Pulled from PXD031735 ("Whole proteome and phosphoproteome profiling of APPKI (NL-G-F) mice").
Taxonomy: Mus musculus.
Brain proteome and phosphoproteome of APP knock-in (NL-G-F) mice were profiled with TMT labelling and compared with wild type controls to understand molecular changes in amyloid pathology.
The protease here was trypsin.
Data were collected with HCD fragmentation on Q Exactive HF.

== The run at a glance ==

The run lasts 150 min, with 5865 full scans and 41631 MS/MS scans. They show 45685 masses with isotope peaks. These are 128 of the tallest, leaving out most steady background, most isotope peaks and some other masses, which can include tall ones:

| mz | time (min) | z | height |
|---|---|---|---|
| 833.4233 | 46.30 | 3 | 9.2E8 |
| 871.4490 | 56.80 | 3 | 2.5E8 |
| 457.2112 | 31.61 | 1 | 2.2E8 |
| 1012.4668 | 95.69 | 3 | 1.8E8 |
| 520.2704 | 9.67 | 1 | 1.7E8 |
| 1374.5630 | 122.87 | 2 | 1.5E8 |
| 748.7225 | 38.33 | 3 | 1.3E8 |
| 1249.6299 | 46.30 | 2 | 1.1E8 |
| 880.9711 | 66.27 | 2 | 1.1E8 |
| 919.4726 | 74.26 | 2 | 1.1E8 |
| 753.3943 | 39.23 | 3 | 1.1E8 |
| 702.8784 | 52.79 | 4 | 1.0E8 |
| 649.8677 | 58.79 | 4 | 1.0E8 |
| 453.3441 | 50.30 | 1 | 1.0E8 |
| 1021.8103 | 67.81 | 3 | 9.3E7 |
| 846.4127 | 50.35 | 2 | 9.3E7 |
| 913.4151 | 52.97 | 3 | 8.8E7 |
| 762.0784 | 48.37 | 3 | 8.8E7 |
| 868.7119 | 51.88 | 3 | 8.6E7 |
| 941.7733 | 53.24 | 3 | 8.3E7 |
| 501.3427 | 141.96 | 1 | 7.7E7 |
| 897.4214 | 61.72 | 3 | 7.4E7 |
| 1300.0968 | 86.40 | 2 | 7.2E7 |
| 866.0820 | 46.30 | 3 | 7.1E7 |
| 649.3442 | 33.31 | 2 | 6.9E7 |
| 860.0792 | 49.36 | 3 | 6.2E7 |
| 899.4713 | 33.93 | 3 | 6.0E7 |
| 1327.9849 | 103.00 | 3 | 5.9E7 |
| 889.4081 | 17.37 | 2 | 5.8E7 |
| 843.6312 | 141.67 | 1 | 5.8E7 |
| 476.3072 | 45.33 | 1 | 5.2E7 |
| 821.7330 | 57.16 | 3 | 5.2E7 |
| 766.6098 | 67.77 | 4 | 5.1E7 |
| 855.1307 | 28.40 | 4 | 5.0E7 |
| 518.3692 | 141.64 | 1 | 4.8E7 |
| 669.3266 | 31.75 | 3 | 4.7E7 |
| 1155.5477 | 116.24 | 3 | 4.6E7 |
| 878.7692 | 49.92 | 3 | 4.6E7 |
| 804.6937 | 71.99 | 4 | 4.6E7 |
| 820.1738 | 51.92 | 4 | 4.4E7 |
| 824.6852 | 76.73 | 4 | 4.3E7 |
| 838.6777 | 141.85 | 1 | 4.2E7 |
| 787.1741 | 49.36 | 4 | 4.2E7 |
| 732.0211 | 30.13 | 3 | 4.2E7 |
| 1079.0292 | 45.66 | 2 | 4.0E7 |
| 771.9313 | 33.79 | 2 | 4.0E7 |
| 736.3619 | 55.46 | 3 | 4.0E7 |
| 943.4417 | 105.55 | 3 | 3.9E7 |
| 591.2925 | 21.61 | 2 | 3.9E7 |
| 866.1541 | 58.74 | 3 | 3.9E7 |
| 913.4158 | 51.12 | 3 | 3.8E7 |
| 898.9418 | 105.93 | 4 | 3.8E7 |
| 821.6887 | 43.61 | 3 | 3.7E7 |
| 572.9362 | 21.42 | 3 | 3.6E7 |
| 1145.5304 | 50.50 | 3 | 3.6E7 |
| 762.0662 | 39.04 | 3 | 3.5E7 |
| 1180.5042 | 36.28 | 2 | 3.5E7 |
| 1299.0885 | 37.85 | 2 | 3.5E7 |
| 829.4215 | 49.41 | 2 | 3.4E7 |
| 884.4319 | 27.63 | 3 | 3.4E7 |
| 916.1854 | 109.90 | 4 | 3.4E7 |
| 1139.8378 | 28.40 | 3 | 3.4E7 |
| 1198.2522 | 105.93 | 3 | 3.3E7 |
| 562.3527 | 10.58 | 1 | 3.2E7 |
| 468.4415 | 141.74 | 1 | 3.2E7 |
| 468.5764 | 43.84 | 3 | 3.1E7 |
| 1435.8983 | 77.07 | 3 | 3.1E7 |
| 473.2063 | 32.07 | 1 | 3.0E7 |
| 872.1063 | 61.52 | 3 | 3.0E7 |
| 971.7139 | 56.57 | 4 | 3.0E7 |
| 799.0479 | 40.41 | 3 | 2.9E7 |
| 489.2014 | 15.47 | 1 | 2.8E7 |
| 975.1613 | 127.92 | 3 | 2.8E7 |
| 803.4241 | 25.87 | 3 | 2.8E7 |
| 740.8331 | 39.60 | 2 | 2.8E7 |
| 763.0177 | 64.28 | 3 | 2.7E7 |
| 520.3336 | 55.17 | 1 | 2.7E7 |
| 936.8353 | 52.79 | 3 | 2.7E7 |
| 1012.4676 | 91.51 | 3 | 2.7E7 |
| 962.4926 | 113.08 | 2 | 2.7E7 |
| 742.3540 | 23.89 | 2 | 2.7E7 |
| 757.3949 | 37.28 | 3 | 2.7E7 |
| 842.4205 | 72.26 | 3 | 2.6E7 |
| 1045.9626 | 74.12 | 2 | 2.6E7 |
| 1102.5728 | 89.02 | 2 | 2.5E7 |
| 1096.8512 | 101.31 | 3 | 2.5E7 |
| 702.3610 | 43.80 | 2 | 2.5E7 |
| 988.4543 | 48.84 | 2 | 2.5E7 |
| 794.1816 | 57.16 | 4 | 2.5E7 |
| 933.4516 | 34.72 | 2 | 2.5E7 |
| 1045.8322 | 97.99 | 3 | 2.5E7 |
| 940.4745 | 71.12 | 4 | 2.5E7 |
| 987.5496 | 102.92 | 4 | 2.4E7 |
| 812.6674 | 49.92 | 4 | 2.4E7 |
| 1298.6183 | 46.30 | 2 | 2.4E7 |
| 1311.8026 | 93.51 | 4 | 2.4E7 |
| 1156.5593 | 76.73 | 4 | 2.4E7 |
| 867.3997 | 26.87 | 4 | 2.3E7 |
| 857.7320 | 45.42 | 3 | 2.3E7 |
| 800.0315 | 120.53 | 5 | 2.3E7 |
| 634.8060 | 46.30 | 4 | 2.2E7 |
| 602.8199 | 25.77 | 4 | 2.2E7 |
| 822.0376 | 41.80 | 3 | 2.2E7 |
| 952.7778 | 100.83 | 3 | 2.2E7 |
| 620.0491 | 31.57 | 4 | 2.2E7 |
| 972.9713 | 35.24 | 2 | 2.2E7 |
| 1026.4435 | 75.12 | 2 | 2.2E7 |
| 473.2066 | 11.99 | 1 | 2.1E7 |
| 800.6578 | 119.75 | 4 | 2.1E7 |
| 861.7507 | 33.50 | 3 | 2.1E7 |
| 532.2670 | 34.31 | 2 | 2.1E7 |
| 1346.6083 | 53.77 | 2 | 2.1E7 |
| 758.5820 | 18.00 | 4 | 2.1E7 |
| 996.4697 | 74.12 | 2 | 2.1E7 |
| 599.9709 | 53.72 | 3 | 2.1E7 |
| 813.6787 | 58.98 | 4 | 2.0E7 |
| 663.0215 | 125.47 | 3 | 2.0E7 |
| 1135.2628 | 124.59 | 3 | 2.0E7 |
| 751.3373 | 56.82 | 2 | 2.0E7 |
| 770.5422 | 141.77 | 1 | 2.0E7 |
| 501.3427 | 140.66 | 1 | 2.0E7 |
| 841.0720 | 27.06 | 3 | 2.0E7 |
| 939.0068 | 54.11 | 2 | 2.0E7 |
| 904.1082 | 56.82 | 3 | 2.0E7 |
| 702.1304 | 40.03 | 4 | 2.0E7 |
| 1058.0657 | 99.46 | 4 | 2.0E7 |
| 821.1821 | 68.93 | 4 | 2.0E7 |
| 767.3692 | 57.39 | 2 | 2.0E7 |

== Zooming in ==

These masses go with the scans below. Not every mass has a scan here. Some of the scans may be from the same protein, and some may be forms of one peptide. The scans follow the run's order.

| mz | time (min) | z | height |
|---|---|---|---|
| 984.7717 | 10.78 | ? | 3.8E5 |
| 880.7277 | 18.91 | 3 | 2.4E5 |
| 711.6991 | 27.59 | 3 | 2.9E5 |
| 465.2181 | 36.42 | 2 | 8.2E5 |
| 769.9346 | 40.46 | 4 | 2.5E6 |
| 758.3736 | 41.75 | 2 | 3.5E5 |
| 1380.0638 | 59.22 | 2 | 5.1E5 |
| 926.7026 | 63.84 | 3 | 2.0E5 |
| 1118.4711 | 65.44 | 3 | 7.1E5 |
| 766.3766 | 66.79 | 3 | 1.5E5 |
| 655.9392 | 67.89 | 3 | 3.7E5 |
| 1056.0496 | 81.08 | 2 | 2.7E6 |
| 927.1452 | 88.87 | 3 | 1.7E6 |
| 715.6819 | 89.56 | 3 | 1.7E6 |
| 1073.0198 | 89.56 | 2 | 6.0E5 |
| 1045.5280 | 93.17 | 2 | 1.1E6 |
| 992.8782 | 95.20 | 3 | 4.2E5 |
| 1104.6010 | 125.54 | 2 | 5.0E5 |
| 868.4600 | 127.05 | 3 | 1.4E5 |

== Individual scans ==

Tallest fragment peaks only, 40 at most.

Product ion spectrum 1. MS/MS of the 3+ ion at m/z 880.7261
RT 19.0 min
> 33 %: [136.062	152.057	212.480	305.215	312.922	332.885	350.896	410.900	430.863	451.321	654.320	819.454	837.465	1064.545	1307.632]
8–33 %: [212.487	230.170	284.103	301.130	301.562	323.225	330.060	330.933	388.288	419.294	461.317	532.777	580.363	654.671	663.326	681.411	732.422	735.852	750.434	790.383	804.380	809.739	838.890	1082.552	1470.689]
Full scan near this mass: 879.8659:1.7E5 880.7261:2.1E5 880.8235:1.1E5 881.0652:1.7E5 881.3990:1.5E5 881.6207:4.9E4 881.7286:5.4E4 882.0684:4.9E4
Possible peptides: {"[TMTpro]-RQQYS[Phospho]DQDYHSS[Phospho]TEK[TMTpro]": "strong, 90%", "[TMTpro]-RQQYS[Phospho]DQDYHS[Phospho]STEK[TMTpro]": "very weak, 10%"}
The doubt is over which residue is modified.
Protein: Tight junction protein 2 (Tjp2, Q9Z0U1)
Fragment ions (first sequence):
ion	m/z
b8-H3PO4	1307.632
b8-H3PO4²⁺	654.320
y1	451.321
b6-H3PO4	1064.545
tag ion	305.215
y5-H3PO4	837.465
b6-H3PO4²⁺	532.777
y4-H3PO4	750.434
y2	580.363
y3	681.411
b9-H3PO4²⁺	735.852
b1	461.317
b10-H3PO4²⁺	804.380
b9-H3PO4	1470.689

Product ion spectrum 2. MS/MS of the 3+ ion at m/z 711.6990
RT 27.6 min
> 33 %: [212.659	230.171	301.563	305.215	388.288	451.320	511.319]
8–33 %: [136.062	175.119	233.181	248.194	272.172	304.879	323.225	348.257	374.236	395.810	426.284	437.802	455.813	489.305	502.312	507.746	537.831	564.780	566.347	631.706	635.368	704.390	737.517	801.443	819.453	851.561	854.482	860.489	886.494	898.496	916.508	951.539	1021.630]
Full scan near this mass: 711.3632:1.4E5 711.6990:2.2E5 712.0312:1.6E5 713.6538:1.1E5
Possible peptides: {"[TMTpro]-K[TMTpro]NTS[Phospho]PPSS[Phospho]DK[TMTpro]": "strong, 85%", "[TMTpro]-K[TMTpro]NTS[Phospho]PPS[Phospho]SDK[TMTpro]": "very weak, 10%"}
The doubt is over which residue is modified.
Protein: Voltage-gated inwardly rectifying potassium channel KCNH7 (Kcnh7, Q9ER47)
Fragment ions (first sequence):
ion	m/z
y1	451.320
b4-H3PO4²⁺	511.319
tag ion	305.215
y3-H3PO4	635.368
y6-H3PO4	916.508
b2	851.561
b4-H3PO4	1021.630
y5-H3PO4	819.453
b2²⁺	426.284
y2	566.347
y6²⁺	507.746
b1	737.517

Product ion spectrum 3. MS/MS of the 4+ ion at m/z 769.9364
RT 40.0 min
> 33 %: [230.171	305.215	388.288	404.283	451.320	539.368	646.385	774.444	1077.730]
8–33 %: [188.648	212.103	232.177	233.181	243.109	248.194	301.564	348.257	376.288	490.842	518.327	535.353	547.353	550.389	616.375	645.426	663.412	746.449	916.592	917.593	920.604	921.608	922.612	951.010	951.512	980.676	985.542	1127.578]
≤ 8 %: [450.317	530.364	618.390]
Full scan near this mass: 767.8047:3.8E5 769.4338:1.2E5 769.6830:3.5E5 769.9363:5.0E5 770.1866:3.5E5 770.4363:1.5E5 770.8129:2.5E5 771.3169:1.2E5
Possible peptides: not identified

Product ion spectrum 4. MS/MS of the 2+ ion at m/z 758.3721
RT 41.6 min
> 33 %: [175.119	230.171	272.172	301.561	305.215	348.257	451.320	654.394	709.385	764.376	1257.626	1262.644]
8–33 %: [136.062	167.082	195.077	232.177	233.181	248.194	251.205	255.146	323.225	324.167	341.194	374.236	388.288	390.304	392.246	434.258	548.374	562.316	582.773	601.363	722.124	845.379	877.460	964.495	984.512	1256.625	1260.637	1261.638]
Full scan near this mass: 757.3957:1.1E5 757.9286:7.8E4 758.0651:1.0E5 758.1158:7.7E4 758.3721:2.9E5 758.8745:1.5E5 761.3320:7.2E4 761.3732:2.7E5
Possible peptides: {"[TMTpro]-EQSDISIS[Phospho]PR": "very strong, 99%"}
Protein: Arginine/serine-rich coiled-coil protein 2 (Rsrc2, S4R2L4)
Fragment ions:
ion	m/z
y2	272.172
y6-H3PO4	654.394
y1	175.119
b4	764.376
p-H3PO4²⁺	709.385
tag ion	305.215
b1	434.258
b5	877.460
y2-NH3	255.146
b6	964.495
b2	562.316
y3-H3PO4	341.194
y9-H3PO4	984.512

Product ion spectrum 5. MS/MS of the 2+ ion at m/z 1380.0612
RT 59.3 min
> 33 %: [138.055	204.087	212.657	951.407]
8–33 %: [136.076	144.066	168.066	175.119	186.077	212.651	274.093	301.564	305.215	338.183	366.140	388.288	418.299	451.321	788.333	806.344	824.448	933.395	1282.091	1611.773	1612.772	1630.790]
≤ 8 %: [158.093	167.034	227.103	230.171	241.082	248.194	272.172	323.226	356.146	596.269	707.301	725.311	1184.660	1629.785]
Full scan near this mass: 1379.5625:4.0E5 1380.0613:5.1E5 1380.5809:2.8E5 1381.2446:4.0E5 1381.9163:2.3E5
Possible peptides: {"[TMTpro]-LYQDT[Phospho]RGSYGS[Phospho]DPEEEEYR at M+1": "very weak, 25%", "[TMTpro]-LYQDTRGS[Phospho]YGS[Phospho]DPEEEEYR at M+1": "very weak, 25%", "[TMTpro]-LYQDTRGSY[Phospho]GS[Phospho]DPEEEEYR at M+1": "very weak, 15%", "[TMTpro]-LYQDT[Phospho]RGS[Phospho]YGSDPEEEEYR at M+1": "very weak, 10%"}
The doubt is over which residue is modified.
Protein: Tight junction protein 2 (Tjp2, Q9Z0U1), if the peptide is right
Fragment ions (first sequence):
ion	m/z
y7	951.407
y2	338.183
y1	175.119
tag ion	305.215
b1	418.299
y7-H2O	933.395
Y immonium	136.076
b4	824.448
y5-H2O	707.301
y1-NH3	158.093
y5	725.311
internal-PEE	356.146
y4	596.269

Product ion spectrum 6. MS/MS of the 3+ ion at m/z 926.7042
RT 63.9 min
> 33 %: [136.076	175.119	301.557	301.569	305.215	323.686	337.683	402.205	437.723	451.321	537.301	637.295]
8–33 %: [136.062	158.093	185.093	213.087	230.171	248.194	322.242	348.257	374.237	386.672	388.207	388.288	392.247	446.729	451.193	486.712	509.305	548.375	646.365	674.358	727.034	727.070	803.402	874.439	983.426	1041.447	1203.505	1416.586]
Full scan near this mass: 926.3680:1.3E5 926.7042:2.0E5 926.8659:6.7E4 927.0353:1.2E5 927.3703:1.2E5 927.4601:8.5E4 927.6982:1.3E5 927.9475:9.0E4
Possible peptides: {"[TMTpro]-S[Phospho]YHEAYEPDYGGGYS[Phospho]PSYDR at M+1": "moderate, 75%"}
Protein: Tight junction protein 2 (Tjp2, Q9Z0U1), if the peptide is right
Fragment ions:
ion	m/z
b4-H3PO4²⁺	402.205
b3-H3PO4²⁺	337.683
b2-H3PO4	537.301
b5-H3PO4²⁺	437.723
y1	175.119
tag ion	305.215
Y immonium	136.076
y5	637.295
internal-PD	213.087
b3-H3PO4	674.358
y11-H3PO4	1203.505
b3²⁺	386.672
b5²⁺	486.712
y9-H3PO4	983.426
b4²⁺	451.193
b5-H3PO4	874.439
internal-PS	185.093
y1-NH3	158.093
b4-H3PO4	803.402

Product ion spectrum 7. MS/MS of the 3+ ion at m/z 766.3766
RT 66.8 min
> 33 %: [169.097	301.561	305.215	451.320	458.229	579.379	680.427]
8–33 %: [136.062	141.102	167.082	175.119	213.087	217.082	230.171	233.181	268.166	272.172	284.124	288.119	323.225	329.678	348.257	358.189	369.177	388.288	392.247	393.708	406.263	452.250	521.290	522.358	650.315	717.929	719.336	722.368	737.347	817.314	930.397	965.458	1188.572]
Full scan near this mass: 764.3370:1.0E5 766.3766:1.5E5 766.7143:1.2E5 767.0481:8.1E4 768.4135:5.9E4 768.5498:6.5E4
Possible peptides: {"[TMTpro]-M[Oxidation]S[Phospho]ESLDTADPAVTGAK[TMTpro]": "strong, 90%"}
Protein: Ras-related protein Rab-3A (Rab3a, P63011)
Fragment ions:
ion	m/z
y1	451.320
y3	579.379
y4	680.427
tag ion	305.215
y2	522.358
internal-ADP	284.124
internal-PAV	268.166
b4-H3PO4	737.347
b3-H3PO4	650.315
b5-H2O	930.397
internal-DTA	288.119
b4-H2O	817.314
b1	452.250
b6-H3PO4	965.458

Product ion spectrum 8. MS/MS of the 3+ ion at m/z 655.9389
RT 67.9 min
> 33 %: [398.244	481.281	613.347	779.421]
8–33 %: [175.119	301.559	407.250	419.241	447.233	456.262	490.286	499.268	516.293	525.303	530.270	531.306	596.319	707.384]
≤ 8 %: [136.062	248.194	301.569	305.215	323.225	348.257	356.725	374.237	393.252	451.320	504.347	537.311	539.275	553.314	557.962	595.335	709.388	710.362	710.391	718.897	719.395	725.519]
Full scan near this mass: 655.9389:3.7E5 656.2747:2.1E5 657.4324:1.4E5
Possible peptides: {"[TMTpro]-S[Phospho]LS[Phospho]RT[Phospho]PS[Phospho]PPPFR": "strong, 90%"}
Protein: Arginine/serine-rich coiled-coil protein 2 (Rsrc2, S4R2L4)
Fragment ions:
ion	m/z
y5	613.347
y7-H3PO4	779.421
y1	175.119
y4	516.293
y4-NH3	499.268
y3	419.241
y5-NH3	596.319
tag ion	305.215

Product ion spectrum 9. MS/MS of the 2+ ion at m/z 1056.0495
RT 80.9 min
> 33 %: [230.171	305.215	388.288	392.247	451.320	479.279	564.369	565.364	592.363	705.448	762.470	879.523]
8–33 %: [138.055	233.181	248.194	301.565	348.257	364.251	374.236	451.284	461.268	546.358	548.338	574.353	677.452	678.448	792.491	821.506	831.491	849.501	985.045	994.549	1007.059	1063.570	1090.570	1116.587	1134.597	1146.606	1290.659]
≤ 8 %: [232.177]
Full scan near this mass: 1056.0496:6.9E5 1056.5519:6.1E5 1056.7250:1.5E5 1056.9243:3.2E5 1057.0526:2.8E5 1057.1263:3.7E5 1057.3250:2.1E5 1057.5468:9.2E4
Possible peptides: {"[TMTpro]-SSLLGSTS[Phospho]DSNLNK[TMTpro]": "strong, 85%", "[TMTpro]-SSLLGST[Phospho]SDSNLNK[TMTpro]": "very weak, 15%"}
The doubt is over which residue is modified.
Protein: Voltage-gated inwardly rectifying potassium channel KCNH7 (Kcnh7, Q9ER47)
Fragment ions (first sequence):
ion	m/z
b3	592.363
y1	451.320
b2	479.279
b4	705.448
tag ion	305.215
b1	392.247
y2	565.364
a3	564.369
y5	879.523
b5	762.470
b2-H2O	461.268
y3	678.448
b3-H2O	574.353
b6	849.501
a4	677.452
a2	451.284
a1	364.251
a6	821.506
y2-NH3	548.338
y7-H3PO4	1063.570
b6-H2O	831.491
y4	792.491
y6	994.549
p-H3PO4²⁺	1007.059
b9-H3PO4	1134.597

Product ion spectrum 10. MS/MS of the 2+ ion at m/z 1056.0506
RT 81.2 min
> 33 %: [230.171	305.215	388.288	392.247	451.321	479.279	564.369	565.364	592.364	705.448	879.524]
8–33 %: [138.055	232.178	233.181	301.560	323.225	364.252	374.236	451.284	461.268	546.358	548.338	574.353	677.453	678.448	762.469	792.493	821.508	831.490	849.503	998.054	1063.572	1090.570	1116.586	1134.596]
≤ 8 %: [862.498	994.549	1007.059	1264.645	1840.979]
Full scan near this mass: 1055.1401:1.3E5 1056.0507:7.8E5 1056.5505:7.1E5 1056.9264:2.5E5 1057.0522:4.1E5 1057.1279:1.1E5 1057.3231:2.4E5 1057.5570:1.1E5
The same precursor as scan 9 and at about the same time. Shared peaks include that scan's b5, b6, y1, y2, y3, y4, y5 and y6.
Possible peptides: {"[TMTpro]-SSLLGSTS[Phospho]DSNLNK[TMTpro]": "strong, 85%", "[TMTpro]-SSLLGST[Phospho]SDSNLNK[TMTpro]": "very weak, 15%"}
The doubt is over which residue is modified.
Protein: Voltage-gated inwardly rectifying potassium channel KCNH7 (Kcnh7, Q9ER47)
Fragment ions (first sequence):
ion	m/z
y1	451.321
b3	592.364
b2	479.279
b4	705.448
tag ion	305.215
y2	565.364
b1	392.247
a3	564.369
y5	879.524
b5	762.469
b2-H2O	461.268
y3	678.448
b3-H2O	574.353
b6	849.503
a2	451.284
a4	677.453
y4	792.493
a6	821.508
a1	364.252
y2-NH3	548.338
b9-H3PO4	1134.596
y7-H3PO4	1063.572
b6-H2O	831.490
y6	994.549
y5-NH3	862.498
p-H3PO4²⁺	1007.059

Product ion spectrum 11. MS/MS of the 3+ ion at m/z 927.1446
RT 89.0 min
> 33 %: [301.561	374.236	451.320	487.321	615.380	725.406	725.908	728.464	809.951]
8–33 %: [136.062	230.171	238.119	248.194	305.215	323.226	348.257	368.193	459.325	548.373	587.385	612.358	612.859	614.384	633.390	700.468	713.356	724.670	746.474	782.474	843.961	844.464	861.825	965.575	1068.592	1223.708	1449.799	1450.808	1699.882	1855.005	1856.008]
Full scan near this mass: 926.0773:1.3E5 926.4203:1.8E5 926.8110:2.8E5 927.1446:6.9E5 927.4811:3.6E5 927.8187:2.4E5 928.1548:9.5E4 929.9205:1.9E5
Possible peptides: {"[TMTpro]-S[Phospho]LQLPAS[Phospho]PAPEPSTRPAYK[TMTpro] at M+1": "very strong, 99%"}
Protein: Pleckstrin homology domain-containing family A member 6 (Plekha6, Q7TQG1)
Fragment ions:
ion	m/z
b3-H3PO4	615.380
b4-H3PO4	728.464
b2-H3PO4	487.321
y1	451.320
y10²⁺ iso1	725.908
y10²⁺	725.406
tag ion	305.215
y15-H3PO4 iso1	1856.008
y8	1223.708
y13-H3PO4²⁺ iso1	844.464
y8²⁺ iso1	612.859
y4	782.474
y8²⁺	612.358
y10 iso1	1450.808
y13-H3PO4²⁺	843.961
y10	1449.799
y15-H3PO4	1855.005
y2	614.384
b3	713.356

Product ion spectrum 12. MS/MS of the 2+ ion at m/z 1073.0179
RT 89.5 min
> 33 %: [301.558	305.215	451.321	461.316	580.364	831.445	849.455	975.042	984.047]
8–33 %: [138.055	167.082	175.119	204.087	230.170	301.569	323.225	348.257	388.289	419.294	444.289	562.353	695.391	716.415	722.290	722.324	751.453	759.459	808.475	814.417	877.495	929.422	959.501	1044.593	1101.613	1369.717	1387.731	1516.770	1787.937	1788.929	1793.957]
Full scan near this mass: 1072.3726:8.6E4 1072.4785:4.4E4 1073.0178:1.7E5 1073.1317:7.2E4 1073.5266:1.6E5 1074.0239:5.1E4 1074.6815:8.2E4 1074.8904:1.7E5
Possible peptides: {"[TMTpro]-RWS[Phospho]DQLS[Phospho]LDEK[TMTpro]": "very strong, 99%"}
Protein: WD repeat and FYVE domain-containing protein 3 (Wdfy3, Q6VNB8)
Fragment ions:
ion	m/z
b4-H3PO4	831.445
tag ion	305.215
y1	451.321
y2	580.364
b1	461.316
b3-H3PO4	716.415
y2-H2O	562.353
y3	695.391
y5-H3PO4	877.495
y4	808.475
b5-H3PO4	959.501
b4	929.422

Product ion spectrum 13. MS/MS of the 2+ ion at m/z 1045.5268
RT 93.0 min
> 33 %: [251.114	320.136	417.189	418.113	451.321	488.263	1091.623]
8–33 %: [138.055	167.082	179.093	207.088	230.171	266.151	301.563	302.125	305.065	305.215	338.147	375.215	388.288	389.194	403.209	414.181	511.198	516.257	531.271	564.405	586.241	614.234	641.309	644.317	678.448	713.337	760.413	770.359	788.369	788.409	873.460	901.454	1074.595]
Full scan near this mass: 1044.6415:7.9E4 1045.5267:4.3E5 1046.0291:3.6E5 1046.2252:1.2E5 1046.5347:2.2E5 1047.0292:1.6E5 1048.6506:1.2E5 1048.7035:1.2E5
Possible peptides: {"[Acetyl]-AHS[Phospho]PVQSGLPGMQNLK[TMTpro]": "very strong, 98%"}
Protein: Serine/threonine-protein kinase 24 (Stk24, Q99KH8)
Fragment ions:
ion	m/z
b3-H3PO4	320.136
y1	451.321
y7	1091.623
b3	418.113
b4-H3PO4	417.189
b2	251.114
tag ion	305.215
b5-H3PO4	516.257
y2	564.405
y3	678.448
b6-H3PO4	644.317
b9-H3PO4	901.454
b8-H3PO4	788.369
b5	614.234
internal-PGMQNL	641.309
a5	586.241
internal-PGMQ	414.181
y7-NH3	1074.595
internal-HS[Phospho]	305.065

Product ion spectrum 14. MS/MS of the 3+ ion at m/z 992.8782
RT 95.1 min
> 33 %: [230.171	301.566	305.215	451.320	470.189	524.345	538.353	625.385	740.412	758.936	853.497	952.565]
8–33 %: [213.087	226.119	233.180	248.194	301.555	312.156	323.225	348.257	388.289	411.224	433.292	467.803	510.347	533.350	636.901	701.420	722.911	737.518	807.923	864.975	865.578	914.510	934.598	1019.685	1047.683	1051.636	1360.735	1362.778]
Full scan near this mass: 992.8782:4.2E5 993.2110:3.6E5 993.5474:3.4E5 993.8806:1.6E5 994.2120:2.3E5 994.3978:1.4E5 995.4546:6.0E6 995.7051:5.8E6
Possible peptides: {"[TMTpro]-K[TMTpro]QS[Phospho]LPQEDPDVVVIDSSK[TMTpro]": "very strong, 99%"}
Protein: Voltage-gated inwardly rectifying potassium channel KCNH7 (Kcnh7, Q9ER47)
Fragment ions:
ion	m/z
y3	625.385
b8-H3PO4²⁺	758.936
y1	451.320
y4	740.412
b4-H3PO4²⁺	524.345
y5	853.497
internal-PQED	470.189
y6	952.565
y2	538.353
tag ion	305.215
b1	737.518
b4-H3PO4	1047.683
b3-H3PO4	934.598
b3-H3PO4²⁺	467.803
b10-H3PO4²⁺	864.975
internal-DP	213.087
y7	1051.636
internal-PDV	312.156
b2	865.578
y10	1362.778
b8²⁺	807.923
internal-PQ	226.119
internal-PDVV	411.224
b2²⁺	433.292
b7-H3PO4²⁺	701.420
b11-H3PO4²⁺	914.510
b6-H3PO4²⁺	636.901

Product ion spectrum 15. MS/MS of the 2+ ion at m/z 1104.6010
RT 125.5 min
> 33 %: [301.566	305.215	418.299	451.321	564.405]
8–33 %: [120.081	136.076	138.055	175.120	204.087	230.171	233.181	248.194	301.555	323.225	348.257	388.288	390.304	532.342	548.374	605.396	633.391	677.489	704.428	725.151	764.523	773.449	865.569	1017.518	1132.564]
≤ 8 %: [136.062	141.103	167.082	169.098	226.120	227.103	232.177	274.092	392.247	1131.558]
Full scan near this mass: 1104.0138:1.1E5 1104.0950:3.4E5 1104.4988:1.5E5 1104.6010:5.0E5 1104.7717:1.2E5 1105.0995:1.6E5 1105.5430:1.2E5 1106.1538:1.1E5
Possible peptides: {"[TMTpro]-LNTAS[Phospho]EDNLTSLLK[TMTpro] at M+1": "very strong, 99%"}
Protein: Voltage-gated inwardly rectifying potassium channel KCNH7 (Kcnh7, Q9ER47)
Fragment ions:
ion	m/z
y1	451.321
tag ion	305.215
b1	418.299
y2	564.405
b2	532.342
a1	390.304
y4	764.523
b3	633.391
b4	704.428
b7-H3PO4	1017.518
y5	865.569
b8-H3PO4 iso1	1132.564
a3	605.396
y3	677.489
b5-H3PO4	773.449
b8-H3PO4	1131.558

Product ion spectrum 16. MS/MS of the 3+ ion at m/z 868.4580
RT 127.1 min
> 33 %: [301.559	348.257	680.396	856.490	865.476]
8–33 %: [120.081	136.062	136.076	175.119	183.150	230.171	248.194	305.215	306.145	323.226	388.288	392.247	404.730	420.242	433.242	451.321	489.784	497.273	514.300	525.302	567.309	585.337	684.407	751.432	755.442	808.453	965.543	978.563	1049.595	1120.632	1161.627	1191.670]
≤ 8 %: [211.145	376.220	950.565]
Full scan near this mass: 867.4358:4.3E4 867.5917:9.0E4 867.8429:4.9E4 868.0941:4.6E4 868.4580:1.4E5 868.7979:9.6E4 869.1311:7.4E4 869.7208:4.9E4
Possible peptides: {"[TMTpro]-LADFGVAGQLT[Phospho]DT[Phospho]QIK[TMTpro]R at M+2": "moderate, 65%"}
Protein: Serine/threonine-protein kinase 24 (Stk24, Q99KH8) (or a close relative), if the peptide is right
Fragment ions:
ion	m/z
y1	175.119
tag ion	305.215
b4	751.432
b7	978.563
F immonium	120.081
b5	808.453
a7	950.565

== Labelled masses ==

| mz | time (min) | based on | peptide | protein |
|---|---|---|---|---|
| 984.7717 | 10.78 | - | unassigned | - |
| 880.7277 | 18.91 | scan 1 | [TMTpro]-RQQYS[Phospho]DQDYHSS[Phospho]TEK[TMTpro] (site uncertain) | Tjp2 |
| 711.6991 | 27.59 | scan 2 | [TMTpro]-K[TMTpro]NTS[Phospho]PPSS[Phospho]DK[TMTpro] (site uncertain) | Kcnh7 |
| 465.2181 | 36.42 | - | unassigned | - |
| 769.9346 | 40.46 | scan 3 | unassigned | - |
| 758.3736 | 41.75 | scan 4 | [TMTpro]-EQSDISIS[Phospho]PR | Rsrc2 |
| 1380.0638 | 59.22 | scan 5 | [TMTpro]-LYQDT[Phospho]RGSYGS[Phospho]DPEEEEYR at M+1 (only a guess) | Tjp2, if the peptide is right |
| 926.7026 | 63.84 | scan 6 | [TMTpro]-S[Phospho]YHEAYEPDYGGGYS[Phospho]PSYDR at M+1 (uncertain) | Tjp2, if the peptide is right |
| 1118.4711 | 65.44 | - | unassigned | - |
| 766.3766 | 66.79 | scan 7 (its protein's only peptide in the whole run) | [TMTpro]-M[Oxidation]S[Phospho]ESLDTADPAVTGAK[TMTpro] | Rab3a (rests on one peptide) |
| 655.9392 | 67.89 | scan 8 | [TMTpro]-S[Phospho]LS[Phospho]RT[Phospho]PS[Phospho]PPPFR | Rsrc2 |
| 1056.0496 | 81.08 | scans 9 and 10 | [TMTpro]-SSLLGSTS[Phospho]DSNLNK[TMTpro] (site uncertain) | Kcnh7 |
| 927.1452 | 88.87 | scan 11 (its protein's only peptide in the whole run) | [TMTpro]-S[Phospho]LQLPAS[Phospho]PAPEPSTRPAYK[TMTpro] at M+1 | Plekha6 (rests on one peptide) |
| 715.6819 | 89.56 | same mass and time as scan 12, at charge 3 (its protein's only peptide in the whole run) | [TMTpro]-RWS[Phospho]DQLS[Phospho]LDEK[TMTpro] | Wdfy3 (rests on one peptide) |
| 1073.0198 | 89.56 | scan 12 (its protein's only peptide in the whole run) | [TMTpro]-RWS[Phospho]DQLS[Phospho]LDEK[TMTpro] | Wdfy3 (rests on one peptide) |
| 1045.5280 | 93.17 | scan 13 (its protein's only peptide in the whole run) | [Acetyl]-AHS[Phospho]PVQSGLPGMQNLK[TMTpro] | Stk24 (rests on one peptide) |
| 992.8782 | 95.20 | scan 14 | [TMTpro]-K[TMTpro]QS[Phospho]LPQEDPDVVVIDSSK[TMTpro] | Kcnh7 |
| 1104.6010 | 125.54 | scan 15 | [TMTpro]-LNTAS[Phospho]EDNLTSLLK[TMTpro] at M+1 | Kcnh7 |
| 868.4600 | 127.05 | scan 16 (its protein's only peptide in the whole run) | [TMTpro]-LADFGVAGQLT[Phospho]DT[Phospho]QIK[TMTpro]R at M+2 (uncertain) | Stk24 (or a close relative), if the peptide is right (rests on one peptide) |

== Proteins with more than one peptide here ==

- Scans 2, 9, 10, 14 and 15: 4 peptides of Voltage-gated inwardly rectifying potassium channel KCNH7 (Kcnh7, Q9ER47). These scans cover residues 172-189, 312-325, 347-356 and 1131-1144 of its 1195 residues.
- Scans 4 and 8: 2 peptides of Arginine/serine-rich coiled-coil protein 2 (Rsrc2, S4R2L4). These scans cover residues 25-34 and 215-226 of its 434 residues.